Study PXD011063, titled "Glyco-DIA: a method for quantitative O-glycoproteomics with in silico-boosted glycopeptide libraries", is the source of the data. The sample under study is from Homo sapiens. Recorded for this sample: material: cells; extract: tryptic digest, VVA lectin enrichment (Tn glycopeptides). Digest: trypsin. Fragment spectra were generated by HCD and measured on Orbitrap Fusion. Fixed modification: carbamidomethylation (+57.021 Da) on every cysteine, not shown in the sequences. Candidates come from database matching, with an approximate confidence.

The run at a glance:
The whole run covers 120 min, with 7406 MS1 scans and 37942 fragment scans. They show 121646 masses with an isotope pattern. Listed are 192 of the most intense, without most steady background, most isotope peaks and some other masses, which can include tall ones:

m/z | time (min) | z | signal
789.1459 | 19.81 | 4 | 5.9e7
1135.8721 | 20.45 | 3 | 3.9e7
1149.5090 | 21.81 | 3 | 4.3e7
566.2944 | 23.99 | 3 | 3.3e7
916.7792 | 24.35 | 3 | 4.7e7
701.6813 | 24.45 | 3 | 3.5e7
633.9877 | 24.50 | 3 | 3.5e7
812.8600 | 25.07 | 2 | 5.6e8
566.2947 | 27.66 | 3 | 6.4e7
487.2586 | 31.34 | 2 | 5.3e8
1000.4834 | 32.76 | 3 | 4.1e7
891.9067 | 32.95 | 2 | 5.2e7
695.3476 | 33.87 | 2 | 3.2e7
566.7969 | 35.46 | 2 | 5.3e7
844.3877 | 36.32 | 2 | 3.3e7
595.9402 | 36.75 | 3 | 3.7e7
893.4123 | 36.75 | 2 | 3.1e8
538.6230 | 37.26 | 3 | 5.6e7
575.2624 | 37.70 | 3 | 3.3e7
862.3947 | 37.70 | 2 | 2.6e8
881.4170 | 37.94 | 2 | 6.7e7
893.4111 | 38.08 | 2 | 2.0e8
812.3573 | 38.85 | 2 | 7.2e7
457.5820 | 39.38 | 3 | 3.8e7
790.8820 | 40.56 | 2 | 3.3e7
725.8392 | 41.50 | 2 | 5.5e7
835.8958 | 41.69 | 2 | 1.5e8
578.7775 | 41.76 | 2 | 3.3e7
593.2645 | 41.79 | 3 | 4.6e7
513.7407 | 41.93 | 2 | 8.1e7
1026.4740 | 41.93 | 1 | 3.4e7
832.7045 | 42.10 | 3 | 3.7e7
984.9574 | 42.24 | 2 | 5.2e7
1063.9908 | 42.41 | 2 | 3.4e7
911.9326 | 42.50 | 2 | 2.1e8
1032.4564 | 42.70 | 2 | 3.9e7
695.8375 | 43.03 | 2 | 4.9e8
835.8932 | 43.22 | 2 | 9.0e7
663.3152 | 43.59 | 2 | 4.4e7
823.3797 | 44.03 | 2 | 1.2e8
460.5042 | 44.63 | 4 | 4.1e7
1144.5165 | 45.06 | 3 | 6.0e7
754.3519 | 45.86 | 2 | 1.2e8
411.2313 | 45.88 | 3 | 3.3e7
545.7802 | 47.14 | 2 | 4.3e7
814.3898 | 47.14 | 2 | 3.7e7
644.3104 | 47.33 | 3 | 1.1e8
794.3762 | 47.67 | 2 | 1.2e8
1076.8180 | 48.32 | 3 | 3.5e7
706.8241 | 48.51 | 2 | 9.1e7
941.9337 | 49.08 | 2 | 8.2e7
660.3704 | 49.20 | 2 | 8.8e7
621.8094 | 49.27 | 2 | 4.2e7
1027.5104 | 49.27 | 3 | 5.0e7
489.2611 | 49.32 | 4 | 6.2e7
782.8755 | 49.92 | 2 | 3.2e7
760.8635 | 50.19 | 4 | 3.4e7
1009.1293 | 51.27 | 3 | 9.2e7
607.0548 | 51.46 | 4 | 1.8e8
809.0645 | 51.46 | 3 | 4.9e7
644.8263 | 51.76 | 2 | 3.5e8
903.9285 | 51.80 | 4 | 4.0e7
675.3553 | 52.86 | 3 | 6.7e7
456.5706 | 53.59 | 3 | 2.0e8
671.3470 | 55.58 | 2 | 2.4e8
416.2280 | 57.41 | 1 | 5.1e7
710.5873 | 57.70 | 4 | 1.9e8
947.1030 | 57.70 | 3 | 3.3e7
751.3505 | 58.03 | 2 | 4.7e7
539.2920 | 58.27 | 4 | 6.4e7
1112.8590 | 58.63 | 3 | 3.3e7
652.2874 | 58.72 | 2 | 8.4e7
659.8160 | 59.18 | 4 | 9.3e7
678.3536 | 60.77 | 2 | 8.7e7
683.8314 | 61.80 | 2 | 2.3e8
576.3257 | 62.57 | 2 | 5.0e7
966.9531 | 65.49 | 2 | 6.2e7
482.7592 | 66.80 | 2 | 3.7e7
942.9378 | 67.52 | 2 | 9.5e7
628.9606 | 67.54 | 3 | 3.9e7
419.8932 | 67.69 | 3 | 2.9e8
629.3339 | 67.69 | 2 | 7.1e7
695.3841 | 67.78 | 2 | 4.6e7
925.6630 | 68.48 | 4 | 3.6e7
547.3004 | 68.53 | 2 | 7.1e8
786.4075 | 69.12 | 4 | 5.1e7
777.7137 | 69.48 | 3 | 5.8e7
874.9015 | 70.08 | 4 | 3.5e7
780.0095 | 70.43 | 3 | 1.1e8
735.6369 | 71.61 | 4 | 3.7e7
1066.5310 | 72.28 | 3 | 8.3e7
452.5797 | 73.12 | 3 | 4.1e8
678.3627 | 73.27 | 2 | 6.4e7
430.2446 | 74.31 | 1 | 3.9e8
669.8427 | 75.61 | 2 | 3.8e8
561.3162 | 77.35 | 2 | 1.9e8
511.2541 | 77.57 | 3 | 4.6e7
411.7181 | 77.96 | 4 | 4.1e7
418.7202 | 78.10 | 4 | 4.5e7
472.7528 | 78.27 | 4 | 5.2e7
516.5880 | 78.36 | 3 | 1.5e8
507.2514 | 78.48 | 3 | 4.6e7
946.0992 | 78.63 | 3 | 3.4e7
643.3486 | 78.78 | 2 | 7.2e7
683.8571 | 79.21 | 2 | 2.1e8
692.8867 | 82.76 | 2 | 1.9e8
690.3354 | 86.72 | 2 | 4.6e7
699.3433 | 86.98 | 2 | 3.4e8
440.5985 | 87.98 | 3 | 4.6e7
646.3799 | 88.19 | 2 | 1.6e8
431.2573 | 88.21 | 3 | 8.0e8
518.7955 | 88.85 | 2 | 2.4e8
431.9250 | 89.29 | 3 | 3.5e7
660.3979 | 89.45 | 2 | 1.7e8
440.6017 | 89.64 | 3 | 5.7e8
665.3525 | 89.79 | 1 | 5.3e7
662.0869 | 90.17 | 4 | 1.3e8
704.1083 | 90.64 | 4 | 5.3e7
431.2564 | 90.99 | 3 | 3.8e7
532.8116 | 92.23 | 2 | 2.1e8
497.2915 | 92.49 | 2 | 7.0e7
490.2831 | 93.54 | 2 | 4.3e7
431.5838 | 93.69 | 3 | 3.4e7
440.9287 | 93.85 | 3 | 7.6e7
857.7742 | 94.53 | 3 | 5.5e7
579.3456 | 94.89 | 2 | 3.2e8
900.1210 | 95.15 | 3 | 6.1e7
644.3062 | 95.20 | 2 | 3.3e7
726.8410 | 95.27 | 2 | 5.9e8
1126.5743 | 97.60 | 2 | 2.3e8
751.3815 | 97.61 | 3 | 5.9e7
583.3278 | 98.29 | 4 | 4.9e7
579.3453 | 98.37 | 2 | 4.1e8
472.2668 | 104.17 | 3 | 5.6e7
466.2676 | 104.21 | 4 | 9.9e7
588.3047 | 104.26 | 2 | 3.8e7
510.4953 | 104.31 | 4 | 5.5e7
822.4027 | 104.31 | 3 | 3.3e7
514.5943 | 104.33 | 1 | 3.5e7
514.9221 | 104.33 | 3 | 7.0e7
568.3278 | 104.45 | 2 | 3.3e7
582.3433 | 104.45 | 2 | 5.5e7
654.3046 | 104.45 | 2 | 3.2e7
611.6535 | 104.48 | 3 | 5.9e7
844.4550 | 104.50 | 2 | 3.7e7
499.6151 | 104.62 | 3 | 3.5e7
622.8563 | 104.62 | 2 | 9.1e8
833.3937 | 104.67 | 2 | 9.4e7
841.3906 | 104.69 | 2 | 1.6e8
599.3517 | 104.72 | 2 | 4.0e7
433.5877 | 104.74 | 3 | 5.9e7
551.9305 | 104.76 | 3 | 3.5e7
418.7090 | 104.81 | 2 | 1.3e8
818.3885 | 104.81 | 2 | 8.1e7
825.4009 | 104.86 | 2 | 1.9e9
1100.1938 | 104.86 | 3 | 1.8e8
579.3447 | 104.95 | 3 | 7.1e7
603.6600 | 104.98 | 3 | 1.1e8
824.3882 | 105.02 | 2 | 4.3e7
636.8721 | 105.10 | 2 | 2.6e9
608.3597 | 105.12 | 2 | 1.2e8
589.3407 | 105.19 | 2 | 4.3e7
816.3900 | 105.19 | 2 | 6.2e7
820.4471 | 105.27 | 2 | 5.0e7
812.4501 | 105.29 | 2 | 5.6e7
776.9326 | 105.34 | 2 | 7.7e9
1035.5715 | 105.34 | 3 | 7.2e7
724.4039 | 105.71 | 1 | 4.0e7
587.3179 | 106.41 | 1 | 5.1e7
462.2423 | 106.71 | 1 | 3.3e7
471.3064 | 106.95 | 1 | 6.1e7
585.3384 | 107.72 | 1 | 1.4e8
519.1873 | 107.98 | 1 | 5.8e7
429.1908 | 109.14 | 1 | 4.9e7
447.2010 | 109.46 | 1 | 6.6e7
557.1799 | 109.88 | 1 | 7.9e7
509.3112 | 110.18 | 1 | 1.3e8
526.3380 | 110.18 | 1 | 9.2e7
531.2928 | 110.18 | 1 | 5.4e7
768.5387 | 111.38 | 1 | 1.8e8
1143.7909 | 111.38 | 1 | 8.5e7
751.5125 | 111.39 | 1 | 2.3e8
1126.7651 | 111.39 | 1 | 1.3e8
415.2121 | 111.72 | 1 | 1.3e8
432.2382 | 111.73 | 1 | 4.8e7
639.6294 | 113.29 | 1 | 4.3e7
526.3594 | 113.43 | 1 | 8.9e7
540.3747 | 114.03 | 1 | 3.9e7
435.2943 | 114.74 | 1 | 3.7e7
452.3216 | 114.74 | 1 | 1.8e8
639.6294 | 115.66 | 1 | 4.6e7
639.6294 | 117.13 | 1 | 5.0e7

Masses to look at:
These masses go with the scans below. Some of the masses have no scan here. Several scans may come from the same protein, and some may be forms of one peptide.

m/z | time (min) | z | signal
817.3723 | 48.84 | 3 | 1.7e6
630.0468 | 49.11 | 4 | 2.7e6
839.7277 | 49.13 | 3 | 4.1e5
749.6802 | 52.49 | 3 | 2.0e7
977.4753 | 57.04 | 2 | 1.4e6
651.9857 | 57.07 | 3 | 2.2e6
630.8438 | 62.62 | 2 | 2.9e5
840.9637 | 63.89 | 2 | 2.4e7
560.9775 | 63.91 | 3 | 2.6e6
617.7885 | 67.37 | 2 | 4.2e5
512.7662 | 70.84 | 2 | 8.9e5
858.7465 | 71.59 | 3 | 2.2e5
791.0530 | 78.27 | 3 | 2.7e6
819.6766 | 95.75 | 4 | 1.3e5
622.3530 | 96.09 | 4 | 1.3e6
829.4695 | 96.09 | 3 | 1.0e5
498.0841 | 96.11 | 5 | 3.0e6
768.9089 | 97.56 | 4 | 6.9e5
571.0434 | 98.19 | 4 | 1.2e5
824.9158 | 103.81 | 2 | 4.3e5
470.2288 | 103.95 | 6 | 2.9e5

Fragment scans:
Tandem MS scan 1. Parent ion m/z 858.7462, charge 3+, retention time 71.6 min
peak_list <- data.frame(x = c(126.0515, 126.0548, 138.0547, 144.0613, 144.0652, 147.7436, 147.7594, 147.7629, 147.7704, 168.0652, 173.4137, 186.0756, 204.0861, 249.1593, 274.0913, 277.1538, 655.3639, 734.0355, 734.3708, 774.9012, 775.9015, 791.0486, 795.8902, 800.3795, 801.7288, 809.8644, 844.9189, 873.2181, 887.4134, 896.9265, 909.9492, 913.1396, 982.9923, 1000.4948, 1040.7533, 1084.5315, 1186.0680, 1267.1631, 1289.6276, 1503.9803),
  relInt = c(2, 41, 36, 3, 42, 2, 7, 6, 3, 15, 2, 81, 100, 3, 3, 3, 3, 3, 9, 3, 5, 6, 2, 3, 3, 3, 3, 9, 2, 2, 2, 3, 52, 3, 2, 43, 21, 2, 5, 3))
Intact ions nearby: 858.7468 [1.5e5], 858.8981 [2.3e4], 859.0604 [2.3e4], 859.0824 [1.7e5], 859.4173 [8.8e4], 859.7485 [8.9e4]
Annotation: no ion series assigned
Best hit: no reliable match

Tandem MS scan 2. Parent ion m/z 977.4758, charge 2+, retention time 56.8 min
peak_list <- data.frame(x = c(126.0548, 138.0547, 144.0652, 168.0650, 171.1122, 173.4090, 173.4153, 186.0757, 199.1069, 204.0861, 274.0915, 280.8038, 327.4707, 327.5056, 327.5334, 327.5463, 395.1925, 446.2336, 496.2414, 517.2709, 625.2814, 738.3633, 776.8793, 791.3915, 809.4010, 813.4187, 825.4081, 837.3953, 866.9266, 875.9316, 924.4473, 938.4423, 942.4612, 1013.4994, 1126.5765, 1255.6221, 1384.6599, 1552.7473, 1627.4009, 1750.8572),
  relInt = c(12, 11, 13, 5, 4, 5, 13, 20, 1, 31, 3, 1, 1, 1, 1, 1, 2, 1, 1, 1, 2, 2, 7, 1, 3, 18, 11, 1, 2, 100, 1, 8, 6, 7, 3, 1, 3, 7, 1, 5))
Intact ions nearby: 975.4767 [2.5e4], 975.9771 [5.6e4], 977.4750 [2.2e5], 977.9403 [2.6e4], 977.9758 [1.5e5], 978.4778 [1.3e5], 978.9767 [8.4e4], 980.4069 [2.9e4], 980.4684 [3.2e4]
Annotation:
138.0547: ox HexNAc fragment
144.0652: ox HexNAc fragment
168.0650: ox HexNAc-2H2O
171.1122: a2
186.0757: ox HexNAc-H2O
199.1069: b2
204.0861: ox HexNAc
395.1925: PPAE internal
446.2336: y5
496.2414: b5
517.2709: y6
625.2814: b6
738.3633: b7
776.8793: y16(2+)
791.3915: b8-H2O
809.4010: b8
813.4187: y9
825.4081: y17(2+)
875.9316: Y0(2+)
924.4473: y10-H2O
938.4423: b9
942.4612: y10
1013.4994: y11
1126.5765: y12
1255.6221: y13
1384.6599: y14
1552.7473: y16
1750.8572: Y0
Best hit: T[+203.0794]PPAEELAEPQAAGGGQK
Posterior probability: 0.90
From: C-type natriuretic peptide (NPPC, P23582)

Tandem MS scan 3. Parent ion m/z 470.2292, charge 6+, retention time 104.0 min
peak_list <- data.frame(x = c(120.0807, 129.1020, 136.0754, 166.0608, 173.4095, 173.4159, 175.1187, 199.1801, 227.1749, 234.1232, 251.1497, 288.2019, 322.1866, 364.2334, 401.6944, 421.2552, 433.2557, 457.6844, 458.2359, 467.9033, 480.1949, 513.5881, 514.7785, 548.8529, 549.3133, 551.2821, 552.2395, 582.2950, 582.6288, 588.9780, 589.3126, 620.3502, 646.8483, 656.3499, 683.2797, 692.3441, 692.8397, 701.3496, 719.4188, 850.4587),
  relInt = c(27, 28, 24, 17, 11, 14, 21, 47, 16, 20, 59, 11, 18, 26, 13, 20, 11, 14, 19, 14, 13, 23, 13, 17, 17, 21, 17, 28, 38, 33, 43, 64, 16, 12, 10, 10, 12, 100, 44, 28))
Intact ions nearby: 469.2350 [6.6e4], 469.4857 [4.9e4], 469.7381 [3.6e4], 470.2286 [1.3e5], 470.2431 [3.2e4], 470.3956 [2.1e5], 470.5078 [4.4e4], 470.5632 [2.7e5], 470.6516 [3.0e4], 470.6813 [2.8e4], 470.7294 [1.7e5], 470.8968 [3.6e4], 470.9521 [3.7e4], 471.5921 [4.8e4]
Annotation:
120.0807: immonium F
129.1020: y1-H2O
136.0754: immonium Y
480.1949: b9(2+)
582.2950: y16(3+)
582.6288: y16(3+) M+1
646.8483: y12(2+)
656.3499: y6
Best hit: LGDHGYDNSLPSMHPFLAAHGPAFHK
Posterior probability: 0.60
From: Bis(5'-adenosyl)-triphosphatase ENPP4 (ENPP4, Q9Y6X5), if the peptide is right

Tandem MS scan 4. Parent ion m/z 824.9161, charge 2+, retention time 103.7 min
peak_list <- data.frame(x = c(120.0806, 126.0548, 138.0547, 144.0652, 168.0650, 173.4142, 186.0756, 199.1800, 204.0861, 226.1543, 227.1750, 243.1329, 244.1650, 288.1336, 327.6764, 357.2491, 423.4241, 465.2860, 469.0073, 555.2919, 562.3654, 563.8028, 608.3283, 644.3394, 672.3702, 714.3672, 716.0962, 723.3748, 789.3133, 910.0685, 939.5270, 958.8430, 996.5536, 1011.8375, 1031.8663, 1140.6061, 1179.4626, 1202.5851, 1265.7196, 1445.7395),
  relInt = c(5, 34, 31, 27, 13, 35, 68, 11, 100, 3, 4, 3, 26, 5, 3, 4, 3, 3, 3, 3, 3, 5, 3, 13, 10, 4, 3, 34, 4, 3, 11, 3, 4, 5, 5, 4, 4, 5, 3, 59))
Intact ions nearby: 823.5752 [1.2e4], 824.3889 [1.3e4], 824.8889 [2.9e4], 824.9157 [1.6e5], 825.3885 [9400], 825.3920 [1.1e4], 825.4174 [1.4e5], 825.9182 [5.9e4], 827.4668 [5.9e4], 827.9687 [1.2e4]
Annotation:
120.0806: immonium F
138.0547: ox HexNAc fragment
144.0652: ox HexNAc fragment
168.0650: ox HexNAc-2H2O
186.0756: ox HexNAc-H2O
204.0861: ox HexNAc
226.1543: y2-H2O
244.1650: y2
288.1336: b3-H2O
357.2491: y3
644.3394: y12(2+)
672.3702: y5
723.3748: Y0(2+)
939.5270: y8
996.5536: y9
1140.6061: y11
1202.5851: b12
1445.7395: Y0
Best hit: ASFGSGPAVEWIPK with O-linked sugar of composition HexNAc1 (+203.079 Da); the site is not settled
Posterior probability: 0.90
From: A disintegrin and metalloproteinase with thrombospondin motifs 1 (ADAMTS1, Q9UHI8)

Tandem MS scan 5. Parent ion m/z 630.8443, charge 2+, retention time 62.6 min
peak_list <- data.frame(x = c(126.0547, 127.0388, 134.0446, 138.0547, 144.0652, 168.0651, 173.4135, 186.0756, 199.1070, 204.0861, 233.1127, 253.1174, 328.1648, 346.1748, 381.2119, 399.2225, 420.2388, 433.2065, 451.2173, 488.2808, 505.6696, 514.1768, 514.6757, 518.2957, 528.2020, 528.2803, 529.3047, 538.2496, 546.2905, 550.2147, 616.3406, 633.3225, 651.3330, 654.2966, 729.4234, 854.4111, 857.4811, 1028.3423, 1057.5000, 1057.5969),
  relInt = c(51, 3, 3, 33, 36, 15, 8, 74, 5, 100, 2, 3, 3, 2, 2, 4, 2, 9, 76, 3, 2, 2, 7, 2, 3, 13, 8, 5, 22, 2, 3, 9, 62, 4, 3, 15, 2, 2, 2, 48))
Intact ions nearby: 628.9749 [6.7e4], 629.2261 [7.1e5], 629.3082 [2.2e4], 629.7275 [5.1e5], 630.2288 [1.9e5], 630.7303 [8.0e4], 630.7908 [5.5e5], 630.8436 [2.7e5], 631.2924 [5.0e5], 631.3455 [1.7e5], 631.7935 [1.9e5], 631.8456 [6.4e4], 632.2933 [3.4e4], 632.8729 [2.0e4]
Annotation:
138.0547: ox HexNAc fragment
144.0652: ox HexNAc fragment
168.0651: ox HexNAc-2H2O
186.0756: ox HexNAc-H2O
204.0861: ox HexNAc
420.2388: y7-H2O(2+)
488.2808: y4
529.3047: Y0(2+)
616.3406: y5
729.4234: y6
857.4811: y7
1057.5969: Y0
Best hit: IS[+203.0794]QLQAELR
Posterior probability: 0.90
From: Galactosylgalactosylxylosylprotein 3-beta-glucuronosyltransferase 3 (B3GAT3, O94766)

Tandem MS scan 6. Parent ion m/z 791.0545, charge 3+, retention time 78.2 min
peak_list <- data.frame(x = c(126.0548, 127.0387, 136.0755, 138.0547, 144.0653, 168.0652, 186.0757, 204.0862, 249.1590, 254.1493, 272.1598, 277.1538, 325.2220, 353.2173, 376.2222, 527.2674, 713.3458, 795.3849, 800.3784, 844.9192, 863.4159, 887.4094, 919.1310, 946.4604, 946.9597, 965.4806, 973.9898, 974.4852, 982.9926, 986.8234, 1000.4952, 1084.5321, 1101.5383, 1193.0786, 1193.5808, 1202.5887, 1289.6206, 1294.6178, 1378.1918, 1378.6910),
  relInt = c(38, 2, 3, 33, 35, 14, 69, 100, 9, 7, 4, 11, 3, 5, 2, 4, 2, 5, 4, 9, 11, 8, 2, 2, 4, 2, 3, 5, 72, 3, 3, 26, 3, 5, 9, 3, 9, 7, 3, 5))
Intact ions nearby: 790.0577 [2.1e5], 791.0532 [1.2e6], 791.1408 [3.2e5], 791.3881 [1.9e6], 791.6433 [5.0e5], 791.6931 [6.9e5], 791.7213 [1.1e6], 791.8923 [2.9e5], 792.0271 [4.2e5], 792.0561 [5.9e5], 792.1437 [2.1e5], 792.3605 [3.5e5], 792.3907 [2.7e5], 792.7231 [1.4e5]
Annotation:
136.0755: immonium Y
138.0547: ox HexNAc fragment
144.0653: ox HexNAc fragment
168.0652: ox HexNAc-2H2O
186.0757: ox HexNAc-H2O
204.0862: ox HexNAc
249.1590: a2
277.1538: b2
376.2222: b3
527.2674: y5
713.3458: y6
795.3849: y15(2+)
800.3784: y7
844.9192: y16(2+)
887.4094: y8
982.9926: Y0(2+)
1000.4952: y9
1101.5383: y10
1202.5887: y11
1289.6206: y12
Best hit: LYVNSVSTTLSSWSGHAR with O-linked sugar of composition HexNAc2 (+406.159 Da); the site is not settled
Posterior probability: 0.90
From: Pro-neuregulin-2, membrane-bound isoform (NRG2, O14511)

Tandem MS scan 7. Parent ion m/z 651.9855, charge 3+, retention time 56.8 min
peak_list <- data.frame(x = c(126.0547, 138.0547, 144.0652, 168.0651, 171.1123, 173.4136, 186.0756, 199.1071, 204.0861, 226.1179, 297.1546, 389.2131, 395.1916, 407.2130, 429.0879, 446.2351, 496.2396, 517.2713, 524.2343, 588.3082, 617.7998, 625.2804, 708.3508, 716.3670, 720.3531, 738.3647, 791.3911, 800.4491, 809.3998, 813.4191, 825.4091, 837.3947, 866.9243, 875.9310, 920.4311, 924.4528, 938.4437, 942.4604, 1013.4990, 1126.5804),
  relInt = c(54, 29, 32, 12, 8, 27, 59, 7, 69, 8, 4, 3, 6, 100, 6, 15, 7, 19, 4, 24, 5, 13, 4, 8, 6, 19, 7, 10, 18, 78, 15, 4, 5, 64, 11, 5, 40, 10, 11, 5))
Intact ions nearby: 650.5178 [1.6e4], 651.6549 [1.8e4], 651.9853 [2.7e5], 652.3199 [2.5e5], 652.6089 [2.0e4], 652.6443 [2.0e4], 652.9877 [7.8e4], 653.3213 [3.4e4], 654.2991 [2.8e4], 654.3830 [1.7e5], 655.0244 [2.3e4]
Annotation:
138.0547: ox HexNAc fragment
144.0652: ox HexNAc fragment
168.0651: ox HexNAc-2H2O
171.1123: a2
186.0756: ox HexNAc-H2O
199.1071: b2
204.0861: ox HexNAc
226.1179: PQ internal
297.1546: PQA internal
389.2131: y4
395.1916: PPAE internal
407.2130: y9(2+)
446.2351: y5
496.2396: b5
517.2713: y6
524.2343: PPAEE internal
588.3082: y7
625.2804: b6
716.3670: y8
720.3531: b7-H2O
738.3647: b7
791.3911: b8-H2O
809.3998: b8
813.4191: y9
825.4091: y17(2+)
875.9310: Y0(2+)
920.4311: b9-H2O
924.4528: y10-H2O
938.4437: b9
942.4604: y10
1013.4990: y11
1126.5804: y12
Best hit: T[+203.0794]PPAEELAEPQAAGGGQK
Posterior probability: 0.90
From: C-type natriuretic peptide (NPPC, P23582)

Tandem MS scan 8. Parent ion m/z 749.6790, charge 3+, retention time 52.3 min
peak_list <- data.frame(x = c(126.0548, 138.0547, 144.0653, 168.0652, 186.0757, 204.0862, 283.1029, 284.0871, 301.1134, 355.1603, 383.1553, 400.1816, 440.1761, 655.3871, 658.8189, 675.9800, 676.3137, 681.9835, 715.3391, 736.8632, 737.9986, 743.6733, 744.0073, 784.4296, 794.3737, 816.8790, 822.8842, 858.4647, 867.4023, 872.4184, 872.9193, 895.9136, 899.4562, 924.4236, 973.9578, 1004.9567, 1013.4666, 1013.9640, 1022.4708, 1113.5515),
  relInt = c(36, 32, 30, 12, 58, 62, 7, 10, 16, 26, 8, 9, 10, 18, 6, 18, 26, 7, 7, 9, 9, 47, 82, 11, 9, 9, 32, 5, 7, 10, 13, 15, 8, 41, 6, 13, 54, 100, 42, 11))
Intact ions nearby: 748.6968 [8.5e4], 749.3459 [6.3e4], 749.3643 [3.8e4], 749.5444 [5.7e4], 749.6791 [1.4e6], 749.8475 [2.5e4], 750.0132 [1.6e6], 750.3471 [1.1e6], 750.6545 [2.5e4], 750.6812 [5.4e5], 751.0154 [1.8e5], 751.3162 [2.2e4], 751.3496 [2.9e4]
Annotation:
138.0547: ox HexNAc fragment
144.0653: ox HexNAc fragment
168.0652: ox HexNAc-2H2O
186.0757: ox HexNAc-H2O
204.0862: ox HexNAc
283.1029: b3-H2O
284.0871: b3-NH3
301.1134: b3
383.1553: b4-NH3
400.1816: b4
440.1761: b5-NH3
655.3871: y6
681.9835: Y0(3+)
715.3391: y13(2+)
784.4296: y7
794.3737: y15(2+)
822.8842: y16(2+)
872.4184: y17(2+)
872.9193: y17(2+) M+1
899.4562: y8
1022.4708: Y0(2+)
1113.5515: y10
Best hit: QGDVGGTCGVVDDEPRPTGK plus O-linked sugar of composition HexNAc1 (+203.079 Da), site not determined
Posterior probability: 0.90
From: A disintegrin and metalloproteinase with thrombospondin motifs 1 (ADAMTS1, Q9UHI8)

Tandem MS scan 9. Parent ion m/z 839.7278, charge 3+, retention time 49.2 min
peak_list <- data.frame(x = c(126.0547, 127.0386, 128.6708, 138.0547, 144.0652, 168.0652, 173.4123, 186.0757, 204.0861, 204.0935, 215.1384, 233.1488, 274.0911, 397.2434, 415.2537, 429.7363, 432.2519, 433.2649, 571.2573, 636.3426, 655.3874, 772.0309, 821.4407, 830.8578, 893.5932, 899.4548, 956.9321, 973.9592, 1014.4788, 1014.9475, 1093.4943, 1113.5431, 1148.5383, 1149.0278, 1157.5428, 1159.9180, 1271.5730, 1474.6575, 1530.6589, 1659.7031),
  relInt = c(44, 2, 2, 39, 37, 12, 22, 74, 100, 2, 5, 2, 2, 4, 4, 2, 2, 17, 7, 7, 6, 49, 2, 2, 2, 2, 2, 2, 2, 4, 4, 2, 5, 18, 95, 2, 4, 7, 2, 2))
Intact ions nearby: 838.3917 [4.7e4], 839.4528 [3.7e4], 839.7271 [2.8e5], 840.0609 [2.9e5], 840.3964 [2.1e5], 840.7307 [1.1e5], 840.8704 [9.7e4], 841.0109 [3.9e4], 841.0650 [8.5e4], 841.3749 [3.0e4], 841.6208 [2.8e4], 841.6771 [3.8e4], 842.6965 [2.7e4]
Annotation: no ion series assigned
Best hit: unassigned

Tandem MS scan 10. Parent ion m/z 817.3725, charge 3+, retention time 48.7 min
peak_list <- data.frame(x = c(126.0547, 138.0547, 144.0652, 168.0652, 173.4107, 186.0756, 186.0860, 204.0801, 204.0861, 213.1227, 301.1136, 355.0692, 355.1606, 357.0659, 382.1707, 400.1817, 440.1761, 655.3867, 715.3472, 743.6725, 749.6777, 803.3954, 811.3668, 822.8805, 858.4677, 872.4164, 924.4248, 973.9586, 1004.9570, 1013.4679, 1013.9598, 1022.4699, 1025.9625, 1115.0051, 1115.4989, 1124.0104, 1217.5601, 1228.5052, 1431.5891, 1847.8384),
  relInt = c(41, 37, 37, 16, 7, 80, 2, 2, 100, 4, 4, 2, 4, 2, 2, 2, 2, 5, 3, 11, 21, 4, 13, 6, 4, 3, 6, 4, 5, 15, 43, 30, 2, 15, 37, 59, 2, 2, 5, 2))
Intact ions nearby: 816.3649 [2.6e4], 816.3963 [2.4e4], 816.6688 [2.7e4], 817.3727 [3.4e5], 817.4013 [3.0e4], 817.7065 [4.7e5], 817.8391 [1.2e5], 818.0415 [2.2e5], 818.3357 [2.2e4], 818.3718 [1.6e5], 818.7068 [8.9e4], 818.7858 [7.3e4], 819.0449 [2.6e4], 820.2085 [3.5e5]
Annotation: no ion series assigned
Best hit: no confident match

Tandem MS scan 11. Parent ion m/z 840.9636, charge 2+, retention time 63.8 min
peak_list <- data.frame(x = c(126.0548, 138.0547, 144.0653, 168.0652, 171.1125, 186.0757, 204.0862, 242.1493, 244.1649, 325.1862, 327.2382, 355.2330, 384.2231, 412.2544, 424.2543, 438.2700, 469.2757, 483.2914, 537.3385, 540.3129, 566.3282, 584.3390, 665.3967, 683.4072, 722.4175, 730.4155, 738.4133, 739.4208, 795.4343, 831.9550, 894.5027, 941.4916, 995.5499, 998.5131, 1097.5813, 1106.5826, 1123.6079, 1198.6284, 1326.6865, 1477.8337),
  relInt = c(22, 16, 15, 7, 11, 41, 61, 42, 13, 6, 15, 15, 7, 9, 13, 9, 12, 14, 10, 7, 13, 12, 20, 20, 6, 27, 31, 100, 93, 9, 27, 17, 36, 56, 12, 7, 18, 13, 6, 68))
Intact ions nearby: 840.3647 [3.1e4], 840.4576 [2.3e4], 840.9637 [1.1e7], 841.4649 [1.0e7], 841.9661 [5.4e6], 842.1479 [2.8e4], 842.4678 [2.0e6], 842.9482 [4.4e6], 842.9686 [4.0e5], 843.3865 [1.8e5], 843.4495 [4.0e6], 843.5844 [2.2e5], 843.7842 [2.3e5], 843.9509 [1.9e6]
Annotation:
138.0547: ox HexNAc fragment
144.0653: ox HexNAc fragment
168.0652: ox HexNAc-2H2O
171.1125: b2
186.0757: ox HexNAc-H2O
204.0862: ox HexNAc
242.1493: b3
244.1649: y2
327.2382: a4
355.2330: b4
384.2231: AALQ internal
412.2544: y4
469.2757: y5
483.2914: b5
540.3129: y6
566.3282: b6-H2O
584.3390: b6
665.3967: b7-H2O
683.4072: b7
722.4175: b8-H2O
738.4133: y8
739.4208: Y0(2+)
795.4343: y9
894.5027: y10
995.5499: y11
1106.5826: y12-NH3
1123.6079: y12
1477.8337: Y0
Best hit: VAALQTVGPTAGPAPK and O-linked sugar of composition HexNAc1 (+203.079 Da), position not fixed by the fragments
Posterior probability: 0.90
From: Uncharacterized protein KIAA2013 (KIAA2013, Q8IYS2)

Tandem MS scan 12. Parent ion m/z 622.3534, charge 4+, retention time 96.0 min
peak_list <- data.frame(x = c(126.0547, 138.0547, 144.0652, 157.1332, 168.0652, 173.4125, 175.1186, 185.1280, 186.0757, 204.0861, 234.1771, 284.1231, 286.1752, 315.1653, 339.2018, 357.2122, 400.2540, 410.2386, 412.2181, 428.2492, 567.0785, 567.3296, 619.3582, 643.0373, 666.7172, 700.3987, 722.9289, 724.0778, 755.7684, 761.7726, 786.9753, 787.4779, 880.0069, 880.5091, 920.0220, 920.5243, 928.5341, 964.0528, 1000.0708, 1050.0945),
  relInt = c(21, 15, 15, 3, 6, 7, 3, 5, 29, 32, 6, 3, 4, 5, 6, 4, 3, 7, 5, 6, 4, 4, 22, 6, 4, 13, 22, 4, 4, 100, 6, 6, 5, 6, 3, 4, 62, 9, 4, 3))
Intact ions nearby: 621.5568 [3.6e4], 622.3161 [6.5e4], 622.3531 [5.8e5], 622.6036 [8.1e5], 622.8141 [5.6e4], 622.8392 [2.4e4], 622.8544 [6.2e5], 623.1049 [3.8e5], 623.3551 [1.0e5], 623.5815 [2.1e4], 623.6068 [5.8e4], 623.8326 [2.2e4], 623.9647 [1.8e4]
Annotation:
138.0547: ox HexNAc fragment
144.0652: ox HexNAc fragment
157.1332: a2
168.0652: ox HexNAc-2H2O
175.1186: y1
185.1280: b2
186.0757: ox HexNAc-H2O
204.0861: ox HexNAc
284.1231: PGE internal
286.1752: b3
315.1653: GEK internal
339.2018: b4-H2O
357.2122: b4
400.2540: a5
410.2386: b5-H2O
412.2181: PGEK internal
428.2492: b5
619.3582: y16(3+)
643.0373: y17(3+)
666.7172: y18(3+)
700.3987: y19(3+)
722.9289: y12(2+)
724.0778: y20(3+)
761.7726: Y0(3+)
786.9753: y13(2+)
787.4779: y13(2+) M+1
880.0069: y15(2+)
880.5091: y15(2+) M+1
920.0220: y16-NH3(2+)
920.5243: y16-NH3(2+) M+1
928.5341: y16(2+)
964.0528: y17(2+)
1050.0945: y19(2+)
Best hit: LAT[+203.0794]AAPGEKPPAPLQFHLLRR
Posterior probability: 0.90
From: A disintegrin and metalloproteinase with thrombospondin motifs 1 (ADAMTS1, Q9UHI8)

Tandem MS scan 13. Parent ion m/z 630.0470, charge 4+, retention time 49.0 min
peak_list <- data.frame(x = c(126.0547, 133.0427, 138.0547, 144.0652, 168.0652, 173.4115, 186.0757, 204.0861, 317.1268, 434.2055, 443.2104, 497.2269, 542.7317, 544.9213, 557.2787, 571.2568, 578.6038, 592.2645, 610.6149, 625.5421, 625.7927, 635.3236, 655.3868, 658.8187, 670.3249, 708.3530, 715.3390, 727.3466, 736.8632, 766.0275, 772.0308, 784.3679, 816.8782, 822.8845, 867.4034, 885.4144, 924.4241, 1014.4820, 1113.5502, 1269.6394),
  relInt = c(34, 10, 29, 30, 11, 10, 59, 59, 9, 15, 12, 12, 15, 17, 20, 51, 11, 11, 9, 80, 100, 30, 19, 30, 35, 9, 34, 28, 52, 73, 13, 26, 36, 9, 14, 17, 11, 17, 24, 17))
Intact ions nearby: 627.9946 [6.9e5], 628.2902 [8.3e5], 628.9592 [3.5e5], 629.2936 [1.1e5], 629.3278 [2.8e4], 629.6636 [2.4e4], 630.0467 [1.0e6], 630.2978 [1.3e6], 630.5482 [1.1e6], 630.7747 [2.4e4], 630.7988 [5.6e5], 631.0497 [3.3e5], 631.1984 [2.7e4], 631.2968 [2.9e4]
Annotation:
133.0427: immonium C(cam)
138.0547: ox HexNAc fragment
144.0652: ox HexNAc fragment
168.0652: ox HexNAc-2H2O
186.0757: ox HexNAc-H2O
204.0861: ox HexNAc
317.1268: CGV internal
434.2055: b9-H2O(2+)
443.2104: b9(2+)
542.7317: b11-H2O(2+)
557.2787: y10(2+)
571.2568: b5
592.2645: b12-H2O(2+)
635.3236: y12(2+)
655.3868: y6
670.3249: b6
715.3390: y13(2+)
727.3466: b7
772.0308: Y0(3+)
784.3679: b8
822.8845: y16(2+)
867.4034: b9-H2O
885.4144: b9
1014.4820: y9
1113.5502: y10
1269.6394: y12
Best hit: NRQGDVGGTCGVVDDEPRPTGK + O-linked sugar of composition HexNAc1 (+203.079 Da) (site open)
Posterior probability: 0.90
From: A disintegrin and metalloproteinase with thrombospondin motifs 1 (ADAMTS1, Q9UHI8)

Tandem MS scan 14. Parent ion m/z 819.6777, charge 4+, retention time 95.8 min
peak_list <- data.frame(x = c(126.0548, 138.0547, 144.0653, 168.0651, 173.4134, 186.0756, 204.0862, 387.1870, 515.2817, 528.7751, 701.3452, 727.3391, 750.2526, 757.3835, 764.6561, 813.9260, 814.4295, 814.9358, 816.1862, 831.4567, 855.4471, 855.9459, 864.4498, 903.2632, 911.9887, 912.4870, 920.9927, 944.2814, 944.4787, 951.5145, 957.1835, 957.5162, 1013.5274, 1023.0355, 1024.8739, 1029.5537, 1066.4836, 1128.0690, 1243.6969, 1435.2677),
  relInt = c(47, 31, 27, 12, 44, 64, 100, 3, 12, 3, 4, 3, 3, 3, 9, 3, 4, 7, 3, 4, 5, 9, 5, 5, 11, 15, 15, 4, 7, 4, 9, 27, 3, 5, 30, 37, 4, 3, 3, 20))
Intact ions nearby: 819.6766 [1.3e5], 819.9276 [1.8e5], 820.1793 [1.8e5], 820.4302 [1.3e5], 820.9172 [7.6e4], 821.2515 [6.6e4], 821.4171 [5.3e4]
Annotation: no ion series assigned
Best hit: no peptide assigned

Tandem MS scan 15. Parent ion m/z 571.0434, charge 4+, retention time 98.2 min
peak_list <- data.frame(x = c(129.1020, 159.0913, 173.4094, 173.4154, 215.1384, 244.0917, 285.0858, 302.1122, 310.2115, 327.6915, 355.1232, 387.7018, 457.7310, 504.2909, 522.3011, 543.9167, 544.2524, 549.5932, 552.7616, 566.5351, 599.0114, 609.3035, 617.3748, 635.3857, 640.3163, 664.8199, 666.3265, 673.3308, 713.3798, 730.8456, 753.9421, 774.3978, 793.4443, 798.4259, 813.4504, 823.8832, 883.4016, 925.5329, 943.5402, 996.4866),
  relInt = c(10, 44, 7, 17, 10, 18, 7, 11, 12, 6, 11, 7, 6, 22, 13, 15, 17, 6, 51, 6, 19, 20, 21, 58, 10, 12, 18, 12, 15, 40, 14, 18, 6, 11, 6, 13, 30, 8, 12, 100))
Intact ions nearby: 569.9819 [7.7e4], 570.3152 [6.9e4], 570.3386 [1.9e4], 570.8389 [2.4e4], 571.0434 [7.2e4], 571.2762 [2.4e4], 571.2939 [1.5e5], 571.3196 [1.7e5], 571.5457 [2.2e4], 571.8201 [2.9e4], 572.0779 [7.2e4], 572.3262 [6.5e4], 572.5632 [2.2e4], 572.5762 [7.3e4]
Annotation:
129.1020: y1-H2O
159.0913: immonium W
215.1384: LT internal
244.0917: DQ internal
302.1122: WD internal
387.7018: y6(2+)
457.7310: y8-H2O(2+)
504.2909: b5-H2O
522.3011: b5
544.2524: y10-NH3(2+)
549.5932: y14(3+)
552.7616: y10(2+)
566.5351: precursor-H2O(4+)
609.3035: y11(2+)
617.3748: b6-H2O
635.3857: b6
664.8199: y12-NH3(2+)
673.3308: y12(2+)
730.8456: y13(2+)
774.3978: y6
823.8832: y14(2+)
Best hit: HVALTLWDQLGDGTPQHHQK
Posterior probability: 0.90
From: Protein DOP1A (DOP1A, Q5JWR5)

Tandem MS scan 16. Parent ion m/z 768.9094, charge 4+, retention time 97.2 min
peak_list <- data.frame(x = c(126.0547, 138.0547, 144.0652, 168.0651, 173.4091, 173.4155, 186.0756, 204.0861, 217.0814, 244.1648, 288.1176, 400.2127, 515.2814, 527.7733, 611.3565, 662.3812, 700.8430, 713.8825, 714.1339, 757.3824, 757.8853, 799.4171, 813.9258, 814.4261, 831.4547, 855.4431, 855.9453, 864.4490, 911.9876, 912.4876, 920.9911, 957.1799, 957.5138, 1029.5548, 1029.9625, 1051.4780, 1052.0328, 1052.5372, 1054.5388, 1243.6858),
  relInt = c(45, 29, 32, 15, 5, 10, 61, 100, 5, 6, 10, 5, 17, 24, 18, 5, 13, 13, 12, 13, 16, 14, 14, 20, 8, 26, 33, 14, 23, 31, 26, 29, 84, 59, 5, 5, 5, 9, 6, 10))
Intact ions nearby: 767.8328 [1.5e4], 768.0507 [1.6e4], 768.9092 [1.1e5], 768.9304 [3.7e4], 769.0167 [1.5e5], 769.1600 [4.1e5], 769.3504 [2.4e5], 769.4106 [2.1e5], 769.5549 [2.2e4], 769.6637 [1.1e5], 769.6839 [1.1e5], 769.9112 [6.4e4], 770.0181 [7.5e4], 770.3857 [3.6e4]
Annotation: no ion series assigned
Best hit: no confident match

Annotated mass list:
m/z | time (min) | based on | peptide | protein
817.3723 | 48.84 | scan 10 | unlabelled | -
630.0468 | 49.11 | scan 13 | NRQGDVGGTCGVVDDEPRPTGK with O-linked sugar of composition HexNAc1 (+203.079 Da) (unlocalised) | ADAMTS1
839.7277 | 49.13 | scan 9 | unlabelled | -
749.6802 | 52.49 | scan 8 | QGDVGGTCGVVDDEPRPTGK + O-linked sugar of composition HexNAc1 (+203.079 Da) (site open) | ADAMTS1
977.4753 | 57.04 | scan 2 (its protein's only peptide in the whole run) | T[+203.0794]PPAEELAEPQAAGGGQK | NPPC (rests on one peptide)
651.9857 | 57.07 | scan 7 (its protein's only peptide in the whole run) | T[+203.0794]PPAEELAEPQAAGGGQK | NPPC (rests on one peptide)
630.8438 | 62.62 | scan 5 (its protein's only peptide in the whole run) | IS[+203.0794]QLQAELR | B3GAT3 (rests on one peptide)
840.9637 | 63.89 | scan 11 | VAALQTVGPTAGPAPK with O-linked sugar of composition HexNAc1 (+203.079 Da); the site is not settled | KIAA2013
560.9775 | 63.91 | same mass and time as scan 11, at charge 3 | VAALQTVGPTAGPAPK and O-linked sugar of composition HexNAc1 (+203.079 Da), position not fixed by the fragments | KIAA2013
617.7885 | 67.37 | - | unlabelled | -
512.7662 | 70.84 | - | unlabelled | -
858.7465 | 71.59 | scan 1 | unlabelled | -
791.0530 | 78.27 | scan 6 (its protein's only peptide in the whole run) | LYVNSVSTTLSSWSGHAR with O-linked sugar of composition HexNAc2 (+406.159 Da) (unlocalised) | NRG2 (rests on one peptide)
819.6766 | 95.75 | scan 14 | unlabelled | -
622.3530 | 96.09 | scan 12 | LAT[+203.0794]AAPGEKPPAPLQFHLLRR | ADAMTS1
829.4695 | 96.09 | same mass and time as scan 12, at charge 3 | LAT[+203.0794]AAPGEKPPAPLQFHLLRR | ADAMTS1
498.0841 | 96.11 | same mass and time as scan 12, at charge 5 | LAT[+203.0794]AAPGEKPPAPLQFHLLRR | ADAMTS1
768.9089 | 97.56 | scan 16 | unlabelled | -
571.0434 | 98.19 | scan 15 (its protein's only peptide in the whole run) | HVALTLWDQLGDGTPQHHQK | DOP1A (rests on one peptide)
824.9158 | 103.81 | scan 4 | ASFGSGPAVEWIPK plus O-linked sugar of composition HexNAc1 (+203.079 Da), site not determined | ADAMTS1
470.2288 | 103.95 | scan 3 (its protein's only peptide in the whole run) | LGDHGYDNSLPSMHPFLAAHGPAFHK (uncertain) | ENPP4, if the peptide is right (rests on one peptide)

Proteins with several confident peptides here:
- Scans 4, 8, 12 and 13: 4 peptides of A disintegrin and metalloproteinase with thrombospondin motifs 1 (ADAMTS1, Q9UHI8). These scans cover residues 168-210 and 635-648 of its 967 residues.